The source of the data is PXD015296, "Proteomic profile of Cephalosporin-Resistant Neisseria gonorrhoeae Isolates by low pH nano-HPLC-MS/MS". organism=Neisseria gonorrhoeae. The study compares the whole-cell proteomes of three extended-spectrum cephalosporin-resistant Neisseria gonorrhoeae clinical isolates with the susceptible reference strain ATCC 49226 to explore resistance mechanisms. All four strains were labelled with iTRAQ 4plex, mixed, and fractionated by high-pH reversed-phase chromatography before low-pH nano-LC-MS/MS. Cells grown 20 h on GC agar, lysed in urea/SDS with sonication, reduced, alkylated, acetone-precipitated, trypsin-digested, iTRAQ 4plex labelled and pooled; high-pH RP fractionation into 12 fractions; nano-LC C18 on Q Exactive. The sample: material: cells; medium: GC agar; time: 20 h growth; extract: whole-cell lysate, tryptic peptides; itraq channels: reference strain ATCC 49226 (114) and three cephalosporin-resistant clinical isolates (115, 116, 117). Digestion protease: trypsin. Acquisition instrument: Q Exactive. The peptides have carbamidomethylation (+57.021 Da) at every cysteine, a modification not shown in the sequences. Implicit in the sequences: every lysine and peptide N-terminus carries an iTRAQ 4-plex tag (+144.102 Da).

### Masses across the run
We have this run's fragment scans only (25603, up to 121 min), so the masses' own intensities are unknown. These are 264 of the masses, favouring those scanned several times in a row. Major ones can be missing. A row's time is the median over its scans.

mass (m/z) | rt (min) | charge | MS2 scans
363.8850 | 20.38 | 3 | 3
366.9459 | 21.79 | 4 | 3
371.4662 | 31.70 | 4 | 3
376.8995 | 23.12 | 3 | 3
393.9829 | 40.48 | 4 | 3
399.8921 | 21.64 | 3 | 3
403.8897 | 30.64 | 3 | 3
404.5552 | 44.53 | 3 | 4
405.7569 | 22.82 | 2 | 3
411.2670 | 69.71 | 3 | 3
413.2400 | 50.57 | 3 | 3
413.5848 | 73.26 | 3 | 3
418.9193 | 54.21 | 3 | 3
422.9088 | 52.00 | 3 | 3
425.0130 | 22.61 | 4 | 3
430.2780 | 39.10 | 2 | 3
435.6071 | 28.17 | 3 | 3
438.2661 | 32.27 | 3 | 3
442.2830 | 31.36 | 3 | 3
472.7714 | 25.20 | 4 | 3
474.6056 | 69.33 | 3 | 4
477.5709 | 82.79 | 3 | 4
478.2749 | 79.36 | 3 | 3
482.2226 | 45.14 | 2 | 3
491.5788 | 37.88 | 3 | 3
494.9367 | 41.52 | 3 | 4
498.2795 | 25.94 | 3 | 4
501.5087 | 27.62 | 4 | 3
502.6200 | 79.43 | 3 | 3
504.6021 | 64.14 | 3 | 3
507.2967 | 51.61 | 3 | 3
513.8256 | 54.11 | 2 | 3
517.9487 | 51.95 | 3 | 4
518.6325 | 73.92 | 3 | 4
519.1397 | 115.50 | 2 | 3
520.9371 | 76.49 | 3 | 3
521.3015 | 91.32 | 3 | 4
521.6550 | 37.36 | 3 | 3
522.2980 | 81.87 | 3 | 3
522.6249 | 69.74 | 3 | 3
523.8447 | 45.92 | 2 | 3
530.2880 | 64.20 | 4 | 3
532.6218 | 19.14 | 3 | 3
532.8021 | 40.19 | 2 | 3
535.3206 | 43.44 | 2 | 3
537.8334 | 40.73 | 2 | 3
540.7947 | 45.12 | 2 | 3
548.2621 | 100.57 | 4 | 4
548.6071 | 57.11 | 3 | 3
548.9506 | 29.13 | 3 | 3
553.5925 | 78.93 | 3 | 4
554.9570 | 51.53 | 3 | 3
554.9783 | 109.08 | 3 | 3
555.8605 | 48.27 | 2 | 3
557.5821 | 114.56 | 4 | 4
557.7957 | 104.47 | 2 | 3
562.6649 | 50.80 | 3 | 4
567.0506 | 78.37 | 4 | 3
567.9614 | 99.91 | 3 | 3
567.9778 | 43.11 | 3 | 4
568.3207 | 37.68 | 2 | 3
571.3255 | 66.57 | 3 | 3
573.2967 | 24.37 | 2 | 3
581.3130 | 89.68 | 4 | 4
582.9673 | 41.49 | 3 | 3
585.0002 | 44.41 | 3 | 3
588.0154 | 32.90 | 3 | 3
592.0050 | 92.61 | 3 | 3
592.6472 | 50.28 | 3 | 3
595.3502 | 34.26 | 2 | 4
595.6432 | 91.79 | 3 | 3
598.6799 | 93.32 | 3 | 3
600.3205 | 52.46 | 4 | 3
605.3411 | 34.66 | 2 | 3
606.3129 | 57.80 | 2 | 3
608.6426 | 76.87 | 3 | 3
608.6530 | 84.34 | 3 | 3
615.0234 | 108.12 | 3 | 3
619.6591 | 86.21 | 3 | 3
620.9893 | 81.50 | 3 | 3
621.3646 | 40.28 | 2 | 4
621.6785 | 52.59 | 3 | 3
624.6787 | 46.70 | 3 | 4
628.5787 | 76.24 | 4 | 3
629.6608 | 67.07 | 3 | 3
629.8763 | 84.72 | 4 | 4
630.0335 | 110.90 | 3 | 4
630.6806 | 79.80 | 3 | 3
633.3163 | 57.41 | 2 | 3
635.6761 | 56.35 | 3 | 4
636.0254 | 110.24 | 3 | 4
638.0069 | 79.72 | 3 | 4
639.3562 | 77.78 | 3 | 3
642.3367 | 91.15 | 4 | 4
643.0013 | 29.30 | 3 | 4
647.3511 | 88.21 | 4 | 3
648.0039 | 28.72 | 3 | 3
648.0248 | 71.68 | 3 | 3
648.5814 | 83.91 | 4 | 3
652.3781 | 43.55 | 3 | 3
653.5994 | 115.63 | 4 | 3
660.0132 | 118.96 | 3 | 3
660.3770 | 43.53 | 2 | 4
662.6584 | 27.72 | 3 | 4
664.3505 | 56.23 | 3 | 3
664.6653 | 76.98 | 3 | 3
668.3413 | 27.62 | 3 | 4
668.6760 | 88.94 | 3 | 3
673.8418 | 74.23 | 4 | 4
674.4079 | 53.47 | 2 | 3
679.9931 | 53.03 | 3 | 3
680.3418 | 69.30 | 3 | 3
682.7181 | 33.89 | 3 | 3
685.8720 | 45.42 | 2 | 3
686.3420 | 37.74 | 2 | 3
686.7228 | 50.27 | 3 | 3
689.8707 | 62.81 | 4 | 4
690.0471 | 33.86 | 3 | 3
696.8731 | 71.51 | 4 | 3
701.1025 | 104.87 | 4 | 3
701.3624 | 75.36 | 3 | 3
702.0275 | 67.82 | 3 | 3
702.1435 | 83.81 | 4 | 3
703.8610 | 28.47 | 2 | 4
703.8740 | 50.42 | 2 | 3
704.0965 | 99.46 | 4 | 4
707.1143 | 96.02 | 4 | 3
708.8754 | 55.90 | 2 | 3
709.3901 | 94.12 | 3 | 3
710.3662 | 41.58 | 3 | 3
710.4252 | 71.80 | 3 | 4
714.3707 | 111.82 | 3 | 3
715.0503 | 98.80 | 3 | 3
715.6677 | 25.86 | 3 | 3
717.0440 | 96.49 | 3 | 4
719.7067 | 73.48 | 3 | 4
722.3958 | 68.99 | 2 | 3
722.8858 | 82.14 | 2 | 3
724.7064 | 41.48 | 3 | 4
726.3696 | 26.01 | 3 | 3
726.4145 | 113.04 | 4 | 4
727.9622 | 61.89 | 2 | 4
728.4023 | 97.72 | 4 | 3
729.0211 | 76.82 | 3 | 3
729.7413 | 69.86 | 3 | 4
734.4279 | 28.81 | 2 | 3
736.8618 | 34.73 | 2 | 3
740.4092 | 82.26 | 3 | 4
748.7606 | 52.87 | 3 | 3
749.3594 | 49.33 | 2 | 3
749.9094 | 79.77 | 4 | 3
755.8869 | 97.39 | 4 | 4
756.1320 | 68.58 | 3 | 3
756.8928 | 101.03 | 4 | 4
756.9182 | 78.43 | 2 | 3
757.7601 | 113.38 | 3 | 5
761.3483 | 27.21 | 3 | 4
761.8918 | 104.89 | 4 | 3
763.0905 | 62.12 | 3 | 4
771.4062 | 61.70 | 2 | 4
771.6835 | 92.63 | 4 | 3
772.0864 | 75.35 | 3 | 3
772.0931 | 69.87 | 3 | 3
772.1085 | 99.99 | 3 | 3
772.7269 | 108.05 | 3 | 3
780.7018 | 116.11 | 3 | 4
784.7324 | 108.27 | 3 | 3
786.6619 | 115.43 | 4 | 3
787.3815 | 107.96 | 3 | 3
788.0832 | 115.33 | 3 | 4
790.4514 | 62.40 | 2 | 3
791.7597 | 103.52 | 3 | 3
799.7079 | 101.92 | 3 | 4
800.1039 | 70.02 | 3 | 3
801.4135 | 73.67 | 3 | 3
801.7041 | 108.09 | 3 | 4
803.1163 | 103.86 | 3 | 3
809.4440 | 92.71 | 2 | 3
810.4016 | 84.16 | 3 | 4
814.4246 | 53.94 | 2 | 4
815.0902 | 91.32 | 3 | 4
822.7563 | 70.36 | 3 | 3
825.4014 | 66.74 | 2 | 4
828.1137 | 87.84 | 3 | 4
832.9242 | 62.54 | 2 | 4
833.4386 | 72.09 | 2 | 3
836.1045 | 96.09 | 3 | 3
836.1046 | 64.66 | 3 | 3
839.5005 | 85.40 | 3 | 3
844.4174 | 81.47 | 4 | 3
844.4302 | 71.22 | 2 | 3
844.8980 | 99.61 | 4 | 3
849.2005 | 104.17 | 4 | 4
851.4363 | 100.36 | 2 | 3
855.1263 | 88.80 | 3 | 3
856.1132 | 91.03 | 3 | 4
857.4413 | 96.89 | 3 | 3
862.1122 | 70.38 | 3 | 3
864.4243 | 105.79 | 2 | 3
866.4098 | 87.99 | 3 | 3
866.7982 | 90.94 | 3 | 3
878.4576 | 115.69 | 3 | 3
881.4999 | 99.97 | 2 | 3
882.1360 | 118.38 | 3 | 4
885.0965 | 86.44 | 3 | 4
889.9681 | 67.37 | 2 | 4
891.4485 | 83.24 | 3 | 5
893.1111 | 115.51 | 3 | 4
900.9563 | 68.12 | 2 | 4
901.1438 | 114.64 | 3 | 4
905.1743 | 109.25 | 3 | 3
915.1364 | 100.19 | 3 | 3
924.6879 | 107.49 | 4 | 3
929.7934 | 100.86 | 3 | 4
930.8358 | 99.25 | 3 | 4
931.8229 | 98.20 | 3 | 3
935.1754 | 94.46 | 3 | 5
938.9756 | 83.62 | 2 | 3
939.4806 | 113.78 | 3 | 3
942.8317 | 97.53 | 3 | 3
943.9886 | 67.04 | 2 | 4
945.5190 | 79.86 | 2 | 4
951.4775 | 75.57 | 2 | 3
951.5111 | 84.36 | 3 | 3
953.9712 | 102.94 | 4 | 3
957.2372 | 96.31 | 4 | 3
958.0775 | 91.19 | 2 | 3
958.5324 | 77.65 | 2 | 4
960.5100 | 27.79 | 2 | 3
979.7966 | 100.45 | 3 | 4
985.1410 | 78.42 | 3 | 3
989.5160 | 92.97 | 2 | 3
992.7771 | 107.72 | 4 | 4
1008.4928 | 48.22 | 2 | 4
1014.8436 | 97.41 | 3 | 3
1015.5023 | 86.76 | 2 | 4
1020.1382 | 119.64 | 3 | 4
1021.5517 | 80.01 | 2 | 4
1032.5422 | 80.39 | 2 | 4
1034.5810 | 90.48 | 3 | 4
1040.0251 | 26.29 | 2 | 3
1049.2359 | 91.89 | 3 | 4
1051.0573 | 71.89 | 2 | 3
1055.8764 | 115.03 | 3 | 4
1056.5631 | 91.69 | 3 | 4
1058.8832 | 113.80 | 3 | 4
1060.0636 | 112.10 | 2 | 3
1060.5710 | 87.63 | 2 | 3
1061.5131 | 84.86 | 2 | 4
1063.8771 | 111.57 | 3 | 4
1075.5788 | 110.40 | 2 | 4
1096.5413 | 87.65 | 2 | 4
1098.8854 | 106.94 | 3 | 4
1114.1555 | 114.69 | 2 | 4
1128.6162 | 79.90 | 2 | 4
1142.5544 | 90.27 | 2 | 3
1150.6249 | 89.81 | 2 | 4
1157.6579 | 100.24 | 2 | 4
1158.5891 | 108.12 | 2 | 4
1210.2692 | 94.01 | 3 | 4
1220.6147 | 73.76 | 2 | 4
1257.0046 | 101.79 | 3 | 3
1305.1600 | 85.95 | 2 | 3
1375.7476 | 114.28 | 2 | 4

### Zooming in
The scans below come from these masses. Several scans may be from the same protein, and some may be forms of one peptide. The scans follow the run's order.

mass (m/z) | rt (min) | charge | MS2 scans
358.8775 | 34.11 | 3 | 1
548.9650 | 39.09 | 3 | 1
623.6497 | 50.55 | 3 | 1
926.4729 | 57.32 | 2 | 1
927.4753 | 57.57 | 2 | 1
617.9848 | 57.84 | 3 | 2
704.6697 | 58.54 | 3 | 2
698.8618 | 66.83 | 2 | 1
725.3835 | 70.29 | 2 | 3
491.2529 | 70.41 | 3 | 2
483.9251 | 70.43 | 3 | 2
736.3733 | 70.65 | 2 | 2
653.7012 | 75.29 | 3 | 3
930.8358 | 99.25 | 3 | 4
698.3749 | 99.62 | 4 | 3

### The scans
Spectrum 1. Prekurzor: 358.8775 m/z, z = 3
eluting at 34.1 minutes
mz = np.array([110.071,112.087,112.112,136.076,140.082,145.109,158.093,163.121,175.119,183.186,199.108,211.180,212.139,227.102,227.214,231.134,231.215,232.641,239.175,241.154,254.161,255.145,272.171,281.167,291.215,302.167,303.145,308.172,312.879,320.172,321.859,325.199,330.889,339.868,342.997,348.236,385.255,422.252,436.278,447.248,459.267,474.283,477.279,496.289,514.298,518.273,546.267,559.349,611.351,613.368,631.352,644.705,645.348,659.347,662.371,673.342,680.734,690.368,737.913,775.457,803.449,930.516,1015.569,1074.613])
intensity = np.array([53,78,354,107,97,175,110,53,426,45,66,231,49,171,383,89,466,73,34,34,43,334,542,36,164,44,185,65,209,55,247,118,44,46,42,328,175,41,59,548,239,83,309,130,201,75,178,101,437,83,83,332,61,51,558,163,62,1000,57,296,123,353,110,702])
Assigned peaks: 175.119 is y1; 272.171 is y2; 385.255 is y3; 514.298 is y4; 611.351 is y5; 308.172 is b1; 232.641 is b2^2; 281.167 is b3^2; 690.368 is b4; 803.449 is b5; 158.093 is y1-NH3; 254.161 is y2-H2O; 255.145 is y2-NH3; 496.289 is y4-H2O; 447.248 is b2-NH3; 673.342 is b4-NH3; 436.278 is a2; 662.371 is a4; 775.457 is a5; 1074.613 is parent; 112.087 is immonium R-NH3; 136.076 is immonium Y; 145.109 is tag ion
Top hit: YRPEIPR
ID confidence: high, 99%
Source protein: Phosphotransferase (WHOF_01160, A0AB74EAT8)

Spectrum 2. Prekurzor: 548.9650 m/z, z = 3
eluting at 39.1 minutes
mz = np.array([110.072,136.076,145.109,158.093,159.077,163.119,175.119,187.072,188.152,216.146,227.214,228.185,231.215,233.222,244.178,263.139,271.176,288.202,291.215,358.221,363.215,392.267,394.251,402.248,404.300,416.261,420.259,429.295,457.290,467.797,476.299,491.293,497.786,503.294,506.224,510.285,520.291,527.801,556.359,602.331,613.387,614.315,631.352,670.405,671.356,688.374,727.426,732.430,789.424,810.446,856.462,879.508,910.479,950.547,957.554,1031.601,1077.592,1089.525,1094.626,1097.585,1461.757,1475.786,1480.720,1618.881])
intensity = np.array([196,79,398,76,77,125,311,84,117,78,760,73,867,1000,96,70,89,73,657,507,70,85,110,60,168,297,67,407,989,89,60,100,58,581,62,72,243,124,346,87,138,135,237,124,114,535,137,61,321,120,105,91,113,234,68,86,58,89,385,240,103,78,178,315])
Assigned peaks: 175.119 is y1; 288.202 is y2; 416.261 is y4; 503.294 is y5; 631.352 is y6; 688.374 is y7; 789.424 is y8; 1089.525 is y12; 244.178 is b1; 358.221 is b2; 457.290 is b3; 556.359 is b4; 613.387 is b5; 670.405 is b6; 727.426 is b7; 856.462 is b8; 158.093 is y1-NH3; 271.176 is y2-NH3; 671.356 is y7-NH3; 429.295 is a3; 159.077 is internal TG; 187.072 is internal GE; 145.109 is tag ion
Top hit: VNVVGGGETGQSGAIR
ID confidence: high, 99%
Source protein: Small ribosomal subunit protein uS9 (rpsI, Q5F5A4)

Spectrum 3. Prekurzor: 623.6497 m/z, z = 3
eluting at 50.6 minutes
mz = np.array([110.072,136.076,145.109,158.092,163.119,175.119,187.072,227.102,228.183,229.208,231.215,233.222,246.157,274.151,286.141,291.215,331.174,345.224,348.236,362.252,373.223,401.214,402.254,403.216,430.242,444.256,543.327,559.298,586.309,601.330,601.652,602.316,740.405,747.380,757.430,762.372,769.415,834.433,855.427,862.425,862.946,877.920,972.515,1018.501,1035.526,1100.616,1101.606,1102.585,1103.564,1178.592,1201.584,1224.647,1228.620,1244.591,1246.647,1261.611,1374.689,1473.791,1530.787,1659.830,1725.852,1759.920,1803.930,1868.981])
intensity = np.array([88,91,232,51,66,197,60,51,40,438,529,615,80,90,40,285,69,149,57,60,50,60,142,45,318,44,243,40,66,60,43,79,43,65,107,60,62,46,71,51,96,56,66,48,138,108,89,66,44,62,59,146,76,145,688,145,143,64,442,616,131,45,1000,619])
Assigned peaks: 175.119 is y1; 274.151 is b1; 331.174 is b2; 430.242 is b3; 543.327 is b4; 769.415 is b6; 602.316 is b9^2; 158.092 is y1-NH3; 601.330 is y5-CH4SO; 757.430 is y6-CH4SO; 1035.526 is y8-CH4SO; 1261.611 is y10-CH4SO; 1530.787 is y13-CH4SO; 246.157 is a1; 136.076 is immonium Y; 145.109 is tag ion
Top hit: EGVLPEYDRETM[+15.9949]LR as its M+1 isotope
ID confidence: medium, 80%
Source protein: Phosphotransferase (WHOF_01160, A0AB74EAT8), if the peptide is right

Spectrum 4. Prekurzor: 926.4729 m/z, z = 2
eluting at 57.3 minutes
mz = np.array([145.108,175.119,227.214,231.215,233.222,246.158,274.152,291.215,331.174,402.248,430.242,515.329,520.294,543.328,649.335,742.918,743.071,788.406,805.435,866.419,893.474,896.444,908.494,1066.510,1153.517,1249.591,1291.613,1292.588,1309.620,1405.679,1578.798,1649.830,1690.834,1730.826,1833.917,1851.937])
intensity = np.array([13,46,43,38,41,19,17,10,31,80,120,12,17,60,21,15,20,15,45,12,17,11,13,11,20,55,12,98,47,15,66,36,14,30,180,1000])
Assigned peaks: 175.119 is y1; 520.294 is y4; 649.335 is y5; 805.435 is y6; 1309.620 is y10; 1578.798 is y13; 274.152 is b1; 331.174 is b2; 430.242 is b3; 543.328 is b4; 788.406 is y6-NH3; 1291.613 is y10-H2O; 1292.588 is y10-NH3; 1405.679 is y11-NH3; 246.158 is a1; 402.248 is a3; 515.329 is a4; 1851.937 is parent; 145.108 is tag ion
Top hit: EGVLPEYDRETMLR
ID confidence: high, 99%
Source protein: Phosphotransferase (WHOF_01160, A0AB74EAT8)

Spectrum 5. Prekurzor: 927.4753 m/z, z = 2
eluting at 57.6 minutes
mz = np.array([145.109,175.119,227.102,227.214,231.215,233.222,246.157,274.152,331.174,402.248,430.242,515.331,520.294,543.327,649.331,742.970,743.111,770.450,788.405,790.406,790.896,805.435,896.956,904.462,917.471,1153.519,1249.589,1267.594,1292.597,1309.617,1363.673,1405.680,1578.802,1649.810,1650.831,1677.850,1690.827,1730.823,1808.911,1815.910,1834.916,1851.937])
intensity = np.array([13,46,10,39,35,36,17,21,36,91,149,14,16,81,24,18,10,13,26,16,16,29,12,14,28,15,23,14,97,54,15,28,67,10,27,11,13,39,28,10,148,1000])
Assigned peaks: 175.119 is y1; 520.294 is y4; 649.331 is y5; 805.435 is y6; 1309.617 is y10; 1578.802 is y13; 274.152 is b1; 331.174 is b2; 430.242 is b3; 543.327 is b4; 788.405 is y6-NH3; 1292.597 is y10-NH3; 1405.680 is y11-NH3; 246.157 is a1; 402.248 is a3; 515.331 is a4; 917.471 is parent-H2O^2; 1851.937 is parent; 145.109 is tag ion
Top hit: EGVLPEYDRETMLR as its M+2 isotope
ID confidence: high, 99%
Source protein: Phosphotransferase (WHOF_01160, A0AB74EAT8)

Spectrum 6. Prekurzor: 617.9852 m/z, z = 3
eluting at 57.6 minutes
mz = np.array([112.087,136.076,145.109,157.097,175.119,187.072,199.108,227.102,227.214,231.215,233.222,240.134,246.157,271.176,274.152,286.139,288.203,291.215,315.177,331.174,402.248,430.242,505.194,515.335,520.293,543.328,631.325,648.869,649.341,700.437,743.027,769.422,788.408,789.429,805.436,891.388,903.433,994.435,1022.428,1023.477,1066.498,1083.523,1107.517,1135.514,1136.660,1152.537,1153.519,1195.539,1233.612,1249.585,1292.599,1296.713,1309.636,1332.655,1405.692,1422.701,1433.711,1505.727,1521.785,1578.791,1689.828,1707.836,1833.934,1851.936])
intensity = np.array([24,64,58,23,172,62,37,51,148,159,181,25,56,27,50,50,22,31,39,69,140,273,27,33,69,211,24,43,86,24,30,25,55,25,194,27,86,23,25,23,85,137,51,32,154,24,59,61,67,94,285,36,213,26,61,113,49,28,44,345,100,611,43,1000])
Same neutral mass as scan 4, in a different charge state and at about the same time. Recurring here: that scan's b2, b3, b4, y1, y4, y5, y6 and y13.
Assigned peaks: 175.119 is y1; 288.203 is y2; 520.293 is y4; 649.341 is y5; 805.436 is y6; 1083.523 is y8; 1422.701 is y11; 1521.785 is y12; 1578.791 is y13; 274.152 is b1; 331.174 is b2; 430.242 is b3; 543.328 is b4; 769.422 is b6; 1332.655 is b10; 1433.711 is b11; 271.176 is y2-NH3; 631.325 is y5-H2O; 788.408 is y6-NH3; 903.433 is y7-NH3; 1066.498 is y8-NH3; 1195.539 is y9-NH3; 1292.599 is y10-NH3; 1405.692 is y11-NH3; 246.157 is a1; 402.248 is a3; 515.335 is a4; 1851.936 is parent; 157.097 is internal GV; 199.108 is internal PE-CO; 227.102 is internal PE; 505.194 is internal PEYD; 112.087 is immonium R-NH3; 136.076 is immonium Y; 145.109 is tag ion
Top hit: EGVLPEYDRETMLR
ID confidence: high, 99%
Source protein: Phosphotransferase (WHOF_01160, A0AB74EAT8)

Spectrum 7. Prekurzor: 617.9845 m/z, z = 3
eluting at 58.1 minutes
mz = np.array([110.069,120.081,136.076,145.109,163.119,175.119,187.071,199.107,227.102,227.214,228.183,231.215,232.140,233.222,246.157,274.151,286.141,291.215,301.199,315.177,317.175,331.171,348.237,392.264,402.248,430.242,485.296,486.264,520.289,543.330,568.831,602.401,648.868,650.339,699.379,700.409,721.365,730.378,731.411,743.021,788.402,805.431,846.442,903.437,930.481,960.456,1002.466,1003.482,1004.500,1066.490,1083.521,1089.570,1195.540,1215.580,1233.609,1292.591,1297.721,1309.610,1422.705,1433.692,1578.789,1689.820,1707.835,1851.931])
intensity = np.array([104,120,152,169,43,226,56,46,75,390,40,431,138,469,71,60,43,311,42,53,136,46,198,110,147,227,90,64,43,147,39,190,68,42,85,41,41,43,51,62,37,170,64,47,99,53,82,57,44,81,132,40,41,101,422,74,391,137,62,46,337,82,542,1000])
The same neutral mass as scan 4, at another charge. The peaks in common include that scan's b2, b3, b4, y1, y4, y6, y10 and y13.
Assigned peaks: 175.119 is y1; 520.289 is y4; 805.431 is y6; 1083.521 is y8; 1309.610 is y10; 1422.705 is y11; 1578.789 is y13; 274.151 is b1; 331.171 is b2; 430.242 is b3; 543.330 is b4; 1433.692 is b11; 788.402 is y6-NH3; 903.437 is y7-NH3; 1066.490 is y8-NH3; 1195.540 is y9-NH3; 1292.591 is y10-NH3; 246.157 is a1; 402.248 is a3; 1851.931 is parent; 136.076 is immonium Y; 145.109 is tag ion
Top hit: EGVLPEYDRETMLR
ID confidence: high, 99%
Source protein: Phosphotransferase (WHOF_01160, A0AB74EAT8)

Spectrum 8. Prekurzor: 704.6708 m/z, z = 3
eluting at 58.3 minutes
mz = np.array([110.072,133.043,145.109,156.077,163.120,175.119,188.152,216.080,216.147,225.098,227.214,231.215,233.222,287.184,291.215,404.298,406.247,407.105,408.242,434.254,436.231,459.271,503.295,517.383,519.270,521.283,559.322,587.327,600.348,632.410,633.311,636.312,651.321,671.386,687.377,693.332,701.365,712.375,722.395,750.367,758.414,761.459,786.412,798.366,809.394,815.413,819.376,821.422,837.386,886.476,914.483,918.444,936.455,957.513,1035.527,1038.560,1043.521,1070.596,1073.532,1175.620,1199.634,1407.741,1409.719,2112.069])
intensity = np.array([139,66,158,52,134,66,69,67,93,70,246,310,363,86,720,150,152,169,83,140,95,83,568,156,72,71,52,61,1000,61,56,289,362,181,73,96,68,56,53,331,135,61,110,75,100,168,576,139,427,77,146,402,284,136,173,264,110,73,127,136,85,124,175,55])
Assigned peaks: 291.215 is y1; 406.247 is y2; 503.295 is y3; 600.348 is y4; 671.386 is y5; 786.412 is y6; 216.147 is b1; 287.184 is b2; 434.254 is b3; 521.283 is b4; 636.312 is b5; 693.332 is b6; 837.386 is b8; 936.455 is b9; 1035.527 is b10; 819.376 is b8-H2O; 918.444 is b9-H2O; 188.152 is a1; 809.394 is a8; 407.105 is internal CMD; 133.043 is immonium C(cam); 145.109 is tag ion
Top hit: AAFSDGGSVVCMDAPPDK
ID confidence: high, 99%
Source protein: Phosphotransferase (WHOF_01160, A0AB74EAT8)

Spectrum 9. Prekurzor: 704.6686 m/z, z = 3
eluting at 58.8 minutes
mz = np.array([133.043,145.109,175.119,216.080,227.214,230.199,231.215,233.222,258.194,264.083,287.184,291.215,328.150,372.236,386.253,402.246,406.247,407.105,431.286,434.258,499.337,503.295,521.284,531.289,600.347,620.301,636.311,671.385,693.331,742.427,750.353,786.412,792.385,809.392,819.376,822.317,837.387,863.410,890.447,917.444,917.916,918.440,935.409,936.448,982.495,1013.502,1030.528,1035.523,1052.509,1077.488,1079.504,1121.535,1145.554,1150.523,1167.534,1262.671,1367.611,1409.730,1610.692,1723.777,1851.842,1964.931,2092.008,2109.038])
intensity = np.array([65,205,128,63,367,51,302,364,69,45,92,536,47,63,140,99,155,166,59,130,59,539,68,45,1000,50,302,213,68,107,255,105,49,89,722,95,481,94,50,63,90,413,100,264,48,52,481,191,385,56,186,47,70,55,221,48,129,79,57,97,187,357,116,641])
The same precursor as scan 8. Recurring here: scan 8's b8, b9, b10, y1, y3, y4, y5 and y6.
Assigned peaks: 291.215 is y1; 503.295 is y3; 600.347 is y4; 671.385 is y5; 786.412 is y6; 917.444 is y7; 1077.488 is y8; 287.184 is b2; 521.284 is b4; 636.311 is b5; 693.331 is b6; 750.353 is b7; 837.387 is b8; 936.448 is b9; 1035.523 is b10; 819.376 is b8-H2O; 918.440 is b9-H2O; 809.392 is a8; 407.105 is internal CMD; 133.043 is immonium C(cam); 145.109 is tag ion
Top hit: AAFSDGGSVVCMDAPPDK
ID confidence: high, 99%
Source protein: Phosphotransferase (WHOF_01160, A0AB74EAT8)

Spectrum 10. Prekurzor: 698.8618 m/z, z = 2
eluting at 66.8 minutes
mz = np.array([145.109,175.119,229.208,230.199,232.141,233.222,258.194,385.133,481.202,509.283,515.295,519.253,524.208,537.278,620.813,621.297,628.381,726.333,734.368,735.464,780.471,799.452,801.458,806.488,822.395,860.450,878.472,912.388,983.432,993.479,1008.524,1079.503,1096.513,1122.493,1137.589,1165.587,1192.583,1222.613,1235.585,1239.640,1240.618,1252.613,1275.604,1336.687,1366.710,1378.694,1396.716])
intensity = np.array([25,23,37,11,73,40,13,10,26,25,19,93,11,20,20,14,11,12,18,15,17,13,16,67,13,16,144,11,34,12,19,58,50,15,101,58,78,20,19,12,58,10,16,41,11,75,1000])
Assigned peaks: no assignments
Top hit: no confident match

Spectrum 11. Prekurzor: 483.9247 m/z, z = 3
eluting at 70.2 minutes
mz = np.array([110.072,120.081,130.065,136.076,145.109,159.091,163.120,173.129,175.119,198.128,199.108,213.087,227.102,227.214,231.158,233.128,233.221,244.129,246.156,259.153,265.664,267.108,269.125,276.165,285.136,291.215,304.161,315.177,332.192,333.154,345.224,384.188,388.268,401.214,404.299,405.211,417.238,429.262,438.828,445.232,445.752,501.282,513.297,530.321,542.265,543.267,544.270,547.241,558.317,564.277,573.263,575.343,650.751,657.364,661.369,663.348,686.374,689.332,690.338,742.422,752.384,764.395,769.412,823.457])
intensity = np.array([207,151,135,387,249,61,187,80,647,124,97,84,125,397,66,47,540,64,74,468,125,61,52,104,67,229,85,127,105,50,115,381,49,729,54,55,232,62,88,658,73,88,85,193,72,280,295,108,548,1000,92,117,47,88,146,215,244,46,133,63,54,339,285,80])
Assigned peaks: 175.119 is y1; 304.161 is y2; 401.214 is y3; 564.277 is y4; 663.348 is y5; 764.395 is y6; 259.153 is b1; 445.232 is b2; 558.317 is b3; 686.374 is b4; 384.188 is y3-NH3; 769.412 is b5-H2O; 231.158 is a1; 417.238 is a2; 530.321 is a3; 199.108 is internal PE-CO; 227.102 is internal PE; 136.076 is immonium Y; 159.091 is immonium W; 145.109 is tag ion
Top hit: NWLQTVYPER
ID confidence: high, 99%
Source protein: Phosphotransferase (WHOF_01160, A0AB74EAT8)

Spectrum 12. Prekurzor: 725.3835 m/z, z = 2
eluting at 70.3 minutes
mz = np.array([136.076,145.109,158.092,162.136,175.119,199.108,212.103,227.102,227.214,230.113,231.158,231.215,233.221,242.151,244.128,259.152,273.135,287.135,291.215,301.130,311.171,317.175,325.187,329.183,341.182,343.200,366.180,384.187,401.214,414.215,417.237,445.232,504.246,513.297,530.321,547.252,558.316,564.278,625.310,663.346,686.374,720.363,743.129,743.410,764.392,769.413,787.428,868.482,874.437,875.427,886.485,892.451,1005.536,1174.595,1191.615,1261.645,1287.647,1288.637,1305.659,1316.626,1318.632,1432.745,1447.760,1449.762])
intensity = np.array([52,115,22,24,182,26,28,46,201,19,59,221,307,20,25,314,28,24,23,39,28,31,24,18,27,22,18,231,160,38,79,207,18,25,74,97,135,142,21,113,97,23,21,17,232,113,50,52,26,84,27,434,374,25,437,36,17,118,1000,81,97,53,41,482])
Same neutral mass as scan 11, in a different charge state and at about the same time. The peaks in common include that scan's b2, b3, b4, y1, y3, y4, y5 and y6.
Assigned peaks: 175.119 is y1; 401.214 is y3; 564.278 is y4; 663.346 is y5; 764.392 is y6; 892.451 is y7; 1005.536 is y8; 1191.615 is y9; 259.152 is b1; 445.232 is b2; 558.316 is b3; 686.374 is b4; 787.428 is b5; 886.485 is b6; 158.092 is y1-NH3; 287.135 is y2-NH3; 384.187 is y3-NH3; 547.252 is y4-NH3; 874.437 is y7-H2O; 875.427 is y7-NH3; 1174.595 is y9-NH3; 769.413 is b5-H2O; 868.482 is b6-H2O; 231.158 is a1; 417.237 is a2; 530.321 is a3; 1449.762 is parent; 199.108 is internal PE-CO; 212.103 is internal QT-H2O; 227.102 is internal PE; 230.113 is internal QT; 242.151 is internal LQ; 311.171 is internal QTV-H2O; 325.187 is internal LQT-H2O; 329.183 is internal QTV; 343.200 is internal LQT; 136.076 is immonium Y; 145.109 is tag ion
Top hit: NWLQTVYPER
ID confidence: high, 99%
Source protein: Phosphotransferase (WHOF_01160, A0AB74EAT8)

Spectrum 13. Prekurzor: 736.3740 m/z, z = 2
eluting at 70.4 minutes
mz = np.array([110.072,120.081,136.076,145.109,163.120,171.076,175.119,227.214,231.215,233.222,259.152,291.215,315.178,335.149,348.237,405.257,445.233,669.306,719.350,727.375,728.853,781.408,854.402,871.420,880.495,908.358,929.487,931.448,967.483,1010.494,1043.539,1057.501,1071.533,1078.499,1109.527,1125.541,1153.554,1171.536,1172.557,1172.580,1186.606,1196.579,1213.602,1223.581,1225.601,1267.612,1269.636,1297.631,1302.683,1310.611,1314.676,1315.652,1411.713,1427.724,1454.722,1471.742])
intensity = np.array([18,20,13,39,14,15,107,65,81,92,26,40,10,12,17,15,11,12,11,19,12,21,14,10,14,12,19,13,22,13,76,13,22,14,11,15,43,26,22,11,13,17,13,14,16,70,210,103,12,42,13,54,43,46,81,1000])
Assigned peaks: no assignments
Top hit: no reliable match

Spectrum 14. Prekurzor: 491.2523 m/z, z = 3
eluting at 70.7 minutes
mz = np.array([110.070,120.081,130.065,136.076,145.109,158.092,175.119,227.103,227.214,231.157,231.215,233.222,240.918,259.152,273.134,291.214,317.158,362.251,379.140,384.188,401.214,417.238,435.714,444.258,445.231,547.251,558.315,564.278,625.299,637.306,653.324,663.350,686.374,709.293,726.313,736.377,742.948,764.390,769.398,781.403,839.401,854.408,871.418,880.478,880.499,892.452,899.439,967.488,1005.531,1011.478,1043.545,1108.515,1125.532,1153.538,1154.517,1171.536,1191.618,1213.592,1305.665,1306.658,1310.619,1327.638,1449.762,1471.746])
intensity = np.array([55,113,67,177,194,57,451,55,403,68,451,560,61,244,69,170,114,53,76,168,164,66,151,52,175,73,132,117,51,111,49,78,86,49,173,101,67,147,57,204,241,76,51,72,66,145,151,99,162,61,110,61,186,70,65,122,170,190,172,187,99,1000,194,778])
Assigned peaks: no assignments
Top hit: unidentified

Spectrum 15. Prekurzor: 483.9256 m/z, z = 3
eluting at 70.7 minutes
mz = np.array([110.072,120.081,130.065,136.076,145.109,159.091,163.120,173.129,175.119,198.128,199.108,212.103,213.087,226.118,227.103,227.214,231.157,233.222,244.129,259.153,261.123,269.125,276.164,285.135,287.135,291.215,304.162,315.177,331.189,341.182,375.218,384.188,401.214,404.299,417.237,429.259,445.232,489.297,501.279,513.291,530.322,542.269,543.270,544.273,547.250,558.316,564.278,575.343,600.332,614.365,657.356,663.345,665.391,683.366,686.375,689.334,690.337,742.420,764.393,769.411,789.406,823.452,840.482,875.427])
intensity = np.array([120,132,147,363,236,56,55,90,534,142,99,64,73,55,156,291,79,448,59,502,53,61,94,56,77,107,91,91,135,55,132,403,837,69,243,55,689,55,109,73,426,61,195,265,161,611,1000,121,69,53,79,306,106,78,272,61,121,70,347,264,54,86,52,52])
The same neutral mass as scan 12, at another charge and at about the same time. Recurring here: scan 12's b2, b3, b4, y1, y3, y4, y5 and y6.
Assigned peaks: 175.119 is y1; 304.162 is y2; 401.214 is y3; 564.278 is y4; 663.345 is y5; 764.393 is y6; 259.153 is b1; 445.232 is b2; 558.316 is b3; 686.375 is b4; 287.135 is y2-NH3; 384.188 is y3-NH3; 547.250 is y4-NH3; 875.427 is y7-NH3; 769.411 is b5-H2O; 231.157 is a1; 417.237 is a2; 530.322 is a3; 199.108 is internal PE-CO; 227.103 is internal PE; 261.123 is internal YP; 136.076 is immonium Y; 159.091 is immonium W; 145.109 is tag ion
Top hit: NWLQTVYPER
ID confidence: high, 99%
Source protein: Phosphotransferase (WHOF_01160, A0AB74EAT8)

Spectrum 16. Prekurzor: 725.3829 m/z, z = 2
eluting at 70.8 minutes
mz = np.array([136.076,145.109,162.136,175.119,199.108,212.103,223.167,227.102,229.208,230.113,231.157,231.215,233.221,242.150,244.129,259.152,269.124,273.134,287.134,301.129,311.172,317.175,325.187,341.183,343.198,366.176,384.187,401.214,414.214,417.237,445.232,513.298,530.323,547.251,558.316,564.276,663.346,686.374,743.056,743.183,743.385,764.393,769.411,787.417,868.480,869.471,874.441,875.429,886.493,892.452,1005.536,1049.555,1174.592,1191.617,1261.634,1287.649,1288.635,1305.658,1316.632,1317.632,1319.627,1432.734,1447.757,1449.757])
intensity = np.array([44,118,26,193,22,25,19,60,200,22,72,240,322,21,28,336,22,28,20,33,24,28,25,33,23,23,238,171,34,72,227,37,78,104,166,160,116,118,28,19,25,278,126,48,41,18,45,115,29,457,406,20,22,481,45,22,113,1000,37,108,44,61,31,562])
Same neutral mass as scan 11, in a different charge state. Shared peaks include that scan's b2, b3, b4, y1, y3, y4, y5 and y6.
Assigned peaks: 175.119 is y1; 401.214 is y3; 564.276 is y4; 663.346 is y5; 764.393 is y6; 892.452 is y7; 1005.536 is y8; 1191.617 is y9; 259.152 is b1; 445.232 is b2; 558.316 is b3; 686.374 is b4; 787.417 is b5; 886.493 is b6; 1049.555 is b7; 287.134 is y2-NH3; 384.187 is y3-NH3; 547.251 is y4-NH3; 874.441 is y7-H2O; 875.429 is y7-NH3; 1174.592 is y9-NH3; 769.411 is b5-H2O; 868.480 is b6-H2O; 869.471 is b6-NH3; 231.157 is a1; 417.237 is a2; 530.323 is a3; 1449.757 is parent; 199.108 is internal PE-CO; 212.103 is internal QT-H2O; 227.102 is internal PE; 230.113 is internal QT; 242.150 is internal LQ; 325.187 is internal LQT-H2O; 343.198 is internal LQT; 136.076 is immonium Y; 145.109 is tag ion
Top hit: NWLQTVYPER
ID confidence: high, 99%
Source protein: Phosphotransferase (WHOF_01160, A0AB74EAT8)

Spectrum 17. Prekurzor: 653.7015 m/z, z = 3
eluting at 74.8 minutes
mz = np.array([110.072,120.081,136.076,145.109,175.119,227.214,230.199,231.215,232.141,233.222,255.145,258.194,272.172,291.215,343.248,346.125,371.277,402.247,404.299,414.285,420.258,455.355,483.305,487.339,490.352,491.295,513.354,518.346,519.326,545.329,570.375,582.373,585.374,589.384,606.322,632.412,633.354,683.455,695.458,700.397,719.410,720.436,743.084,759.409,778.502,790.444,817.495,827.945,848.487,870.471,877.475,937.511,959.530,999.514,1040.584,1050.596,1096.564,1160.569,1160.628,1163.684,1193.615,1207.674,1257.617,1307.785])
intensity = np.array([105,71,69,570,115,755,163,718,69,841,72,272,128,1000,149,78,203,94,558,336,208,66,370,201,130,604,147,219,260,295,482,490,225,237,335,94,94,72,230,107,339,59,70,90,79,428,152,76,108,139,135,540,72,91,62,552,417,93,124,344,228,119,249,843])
Assigned peaks: 291.215 is y1; 404.299 is y2; 519.326 is y3; 632.412 is y4; 848.487 is y6; 483.305 is b3; 582.373 is b4; 695.458 is b5; 1040.584 is b8; 778.502 is b6-H2O; 145.109 is tag ion
Top hit: QPLVLTEN[+0.9840]AESLDIK
ID confidence: fairly high, 90%
Source protein: Small ribosomal subunit protein uS9 (rpsI, Q5F5A4)

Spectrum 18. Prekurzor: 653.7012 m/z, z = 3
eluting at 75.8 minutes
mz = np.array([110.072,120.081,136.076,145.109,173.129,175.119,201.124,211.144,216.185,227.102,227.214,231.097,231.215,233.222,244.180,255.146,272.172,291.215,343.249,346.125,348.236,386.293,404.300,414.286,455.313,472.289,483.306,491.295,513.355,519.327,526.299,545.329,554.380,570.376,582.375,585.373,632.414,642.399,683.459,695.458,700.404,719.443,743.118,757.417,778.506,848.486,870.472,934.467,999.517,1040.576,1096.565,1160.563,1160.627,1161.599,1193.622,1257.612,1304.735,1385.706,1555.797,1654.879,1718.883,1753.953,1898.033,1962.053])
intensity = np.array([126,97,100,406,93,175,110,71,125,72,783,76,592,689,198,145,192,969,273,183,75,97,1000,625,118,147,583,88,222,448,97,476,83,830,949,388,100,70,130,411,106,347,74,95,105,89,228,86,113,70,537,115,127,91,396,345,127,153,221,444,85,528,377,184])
The same precursor as scan 17. The peaks in common include that scan's b4, b5, b8, y1, y2, y3, y4 and y6.
Assigned peaks: 291.215 is y1; 404.300 is y2; 519.327 is y3; 632.414 is y4; 719.443 is y5; 848.486 is y6; 483.306 is b3; 582.375 is b4; 695.458 is b5; 1040.576 is b8; 1555.797 is b13; 455.313 is a3; 554.380 is a4; 346.125 is internal TEN[+0.9840]; 145.109 is tag ion
Top hit: QPLVLTEN[+0.9840]AESLDIK
ID confidence: high, 98%
Source protein: Small ribosomal subunit protein uS9 (rpsI, Q5F5A4)

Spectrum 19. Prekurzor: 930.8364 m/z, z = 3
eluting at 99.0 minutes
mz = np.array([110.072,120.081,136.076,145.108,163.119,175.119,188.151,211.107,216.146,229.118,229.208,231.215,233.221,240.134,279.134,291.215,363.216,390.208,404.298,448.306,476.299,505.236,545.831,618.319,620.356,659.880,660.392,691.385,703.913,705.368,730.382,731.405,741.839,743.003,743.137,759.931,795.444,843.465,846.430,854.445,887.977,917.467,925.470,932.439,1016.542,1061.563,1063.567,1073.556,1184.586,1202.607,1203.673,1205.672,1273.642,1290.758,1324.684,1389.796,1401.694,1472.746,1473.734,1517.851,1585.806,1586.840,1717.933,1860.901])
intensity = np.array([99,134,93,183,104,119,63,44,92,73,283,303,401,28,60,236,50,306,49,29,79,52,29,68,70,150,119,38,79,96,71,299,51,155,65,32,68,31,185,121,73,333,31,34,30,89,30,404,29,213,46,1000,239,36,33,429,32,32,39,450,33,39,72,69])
Assigned peaks: 175.119 is y1; 390.208 is y4; 505.236 is y5; 618.319 is y6; 731.405 is y7; 846.430 is y8; 917.467 is y9; 1016.542 is y10; 1073.556 is y11; 1202.607 is y12; 1273.642 is y13; 1401.694 is y14; 1472.746 is y15; 1585.806 is y16; 216.146 is b1; 363.216 is b2; 476.299 is b3; 705.368 is b5; 545.831 is b7^2; 1205.672 is b8; 659.880 is b9^2; 1389.796 is b10; 1517.851 is b11; 1717.933 is b13; 887.977 is b14^2; 1184.586 is y12-H2O; 188.151 is a1; 448.306 is a3; 229.118 is internal LD; 120.081 is immonium F; 145.108 is tag ion
Top hit: AFLNDKLDLAQAEGVADLIDASGR
ID confidence: high, 99%
Source protein: tRNA modification GTPase MnmE (mnmE, Q5F529)

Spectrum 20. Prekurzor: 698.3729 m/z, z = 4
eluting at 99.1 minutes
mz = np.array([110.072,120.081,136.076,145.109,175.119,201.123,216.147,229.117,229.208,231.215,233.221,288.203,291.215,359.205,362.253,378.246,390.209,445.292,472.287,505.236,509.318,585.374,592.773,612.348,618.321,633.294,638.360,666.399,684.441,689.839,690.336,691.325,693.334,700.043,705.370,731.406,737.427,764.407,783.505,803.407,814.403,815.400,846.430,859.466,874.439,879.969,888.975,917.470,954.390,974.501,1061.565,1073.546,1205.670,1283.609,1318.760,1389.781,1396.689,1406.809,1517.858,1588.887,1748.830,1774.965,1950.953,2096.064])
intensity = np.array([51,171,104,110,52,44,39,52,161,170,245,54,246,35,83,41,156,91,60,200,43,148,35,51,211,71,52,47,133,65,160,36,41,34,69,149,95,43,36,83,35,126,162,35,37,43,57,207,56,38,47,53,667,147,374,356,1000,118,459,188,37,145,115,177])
Same neutral mass as scan 19, in a different charge state and at about the same time. Recurring here: scan 19's y1, y4, y5, y6, y7, y8, y9 and y11.
Assigned peaks: 175.119 is y1; 390.209 is y4; 505.236 is y5; 618.321 is y6; 731.406 is y7; 846.430 is y8; 917.470 is y9; 1073.546 is y11; 216.147 is b1; 705.370 is b5; 1205.670 is b8; 1318.760 is b9; 1389.781 is b10; 1517.858 is b11; 1588.887 is b12; 859.466 is b13^2; 1774.965 is b14; 201.123 is internal LD-CO; 229.117 is internal LD; 120.081 is immonium F; 145.109 is tag ion
Top hit: AFLNDKLDLAQAEGVADLIDASGR
ID confidence: fairly high, 90%
Source protein: tRNA modification GTPase MnmE (mnmE, Q5F529)

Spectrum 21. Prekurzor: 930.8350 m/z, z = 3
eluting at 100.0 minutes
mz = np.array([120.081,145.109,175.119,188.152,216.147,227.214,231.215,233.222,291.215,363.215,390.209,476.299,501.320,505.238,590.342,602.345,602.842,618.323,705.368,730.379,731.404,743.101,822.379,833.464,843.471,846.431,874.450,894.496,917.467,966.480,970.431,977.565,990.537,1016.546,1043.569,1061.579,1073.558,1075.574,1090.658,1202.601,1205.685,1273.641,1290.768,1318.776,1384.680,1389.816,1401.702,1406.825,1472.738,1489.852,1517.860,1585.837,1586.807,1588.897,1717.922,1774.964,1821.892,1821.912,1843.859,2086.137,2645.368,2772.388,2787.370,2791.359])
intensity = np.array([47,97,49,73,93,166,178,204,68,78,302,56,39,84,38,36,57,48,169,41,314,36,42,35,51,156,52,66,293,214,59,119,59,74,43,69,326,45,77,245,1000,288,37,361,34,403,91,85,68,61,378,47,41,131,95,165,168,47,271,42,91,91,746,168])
The same precursor as scan 19. Shared peaks include scan 19's y9, y10, y11, y12, y13, y14, y15 and y16.
Assigned peaks: 175.119 is y1; 390.209 is y4; 505.238 is y5; 618.323 is y6; 731.404 is y7; 846.431 is y8; 917.467 is y9; 1016.546 is y10; 1073.558 is y11; 1202.601 is y12; 1273.641 is y13; 1401.702 is y14; 1472.738 is y15; 1585.837 is y16; 2086.137 is y19; 1043.569 is y19^2; 216.147 is b1; 363.215 is b2; 476.299 is b3; 590.342 is b4; 705.368 is b5; 977.565 is b6; 1090.658 is b7; 1205.685 is b8; 1318.776 is b9; 1389.816 is b10; 1517.860 is b11; 1588.897 is b12; 1717.922 is b13; 1774.964 is b14; 1384.680 is y14-NH3; 188.152 is a1; 1290.768 is a9; 501.320 is internal DKL; 120.081 is immonium F; 145.109 is tag ion
Top hit: AFLNDKLDLAQAEGVADLIDASGR
ID confidence: high, 99%
Source protein: tRNA modification GTPase MnmE (mnmE, Q5F529)

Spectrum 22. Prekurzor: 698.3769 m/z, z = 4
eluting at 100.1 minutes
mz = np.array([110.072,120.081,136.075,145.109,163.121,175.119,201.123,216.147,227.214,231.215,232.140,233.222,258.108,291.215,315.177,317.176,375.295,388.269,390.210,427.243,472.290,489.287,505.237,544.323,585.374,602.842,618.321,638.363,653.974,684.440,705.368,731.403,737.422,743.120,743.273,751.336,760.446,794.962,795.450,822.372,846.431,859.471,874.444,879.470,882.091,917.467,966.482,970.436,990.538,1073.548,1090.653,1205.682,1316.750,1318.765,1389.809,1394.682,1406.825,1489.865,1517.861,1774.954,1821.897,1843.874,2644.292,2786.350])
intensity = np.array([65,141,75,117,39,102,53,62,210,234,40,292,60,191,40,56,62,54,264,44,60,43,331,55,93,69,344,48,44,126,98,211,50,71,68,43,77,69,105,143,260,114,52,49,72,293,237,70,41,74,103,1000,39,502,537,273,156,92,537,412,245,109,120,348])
The same neutral mass as scan 21, at another charge and at about the same time. Recurring here: scan 21's y1, y4, y5, y6, y7, y8, y9 and y11.
Assigned peaks: 175.119 is y1; 232.140 is y2; 390.210 is y4; 505.237 is y5; 618.321 is y6; 731.403 is y7; 846.431 is y8; 917.467 is y9; 1073.548 is y11; 216.147 is b1; 705.368 is b5; 489.287 is b6^2; 1090.653 is b7; 1205.682 is b8; 1318.765 is b9; 1389.809 is b10; 1517.861 is b11; 794.962 is b12^2; 859.471 is b13^2; 1774.954 is b14; 879.470 is b14-NH3^2; 1489.865 is a11; 258.108 is internal AEG; 120.081 is immonium F; 145.109 is tag ion
Top hit: AFLNDKLDLAQAEGVADLIDASGR
ID confidence: high, 99%
Source protein: tRNA modification GTPase MnmE (mnmE, Q5F529)

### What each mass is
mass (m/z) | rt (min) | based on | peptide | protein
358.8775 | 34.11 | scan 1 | YRPEIPR | Phosphotransferase (A0AB74EAT8)
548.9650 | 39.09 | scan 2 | VNVVGGGETGQSGAIR | rpsI
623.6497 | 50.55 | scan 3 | EGVLPEYDRETM[+15.9949]LR as its M+1 isotope (uncertain) | Phosphotransferase (A0AB74EAT8), if the peptide is right
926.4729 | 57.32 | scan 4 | EGVLPEYDRETMLR | Phosphotransferase (A0AB74EAT8)
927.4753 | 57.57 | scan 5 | EGVLPEYDRETMLR as its M+2 isotope | Phosphotransferase (A0AB74EAT8)
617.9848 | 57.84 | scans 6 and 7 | EGVLPEYDRETMLR | Phosphotransferase (A0AB74EAT8)
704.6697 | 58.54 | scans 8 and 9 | AAFSDGGSVVCMDAPPDK | Phosphotransferase (A0AB74EAT8)
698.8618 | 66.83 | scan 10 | no label | -
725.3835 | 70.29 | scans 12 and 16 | NWLQTVYPER | Phosphotransferase (A0AB74EAT8)
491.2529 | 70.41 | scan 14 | no label | -
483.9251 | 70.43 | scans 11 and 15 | NWLQTVYPER | Phosphotransferase (A0AB74EAT8)
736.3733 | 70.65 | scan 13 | no label | -
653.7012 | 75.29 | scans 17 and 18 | QPLVLTEN[+0.9840]AESLDIK | rpsI
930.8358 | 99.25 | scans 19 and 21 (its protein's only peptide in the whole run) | AFLNDKLDLAQAEGVADLIDASGR | mnmE (rests on one peptide)
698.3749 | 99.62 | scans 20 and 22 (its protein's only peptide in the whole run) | AFLNDKLDLAQAEGVADLIDASGR | mnmE (rests on one peptide)

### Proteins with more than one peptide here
- Scans 1, 4, 5, 6, 7, 8, 9, 11, 12, 15 and 16: 4 peptides of Phosphotransferase (WHOF_01160, A0AB74EAT8). These scans cover residues 9-18, 37-54, 128-141 and 291-297 of its 334 residues. Scan 3 may belong here too.
- Scans 2, 17 and 18: 2 peptides of Small ribosomal subunit protein uS9 (rpsI, Q5F5A4). These scans cover residues 50-80 of its 130 residues.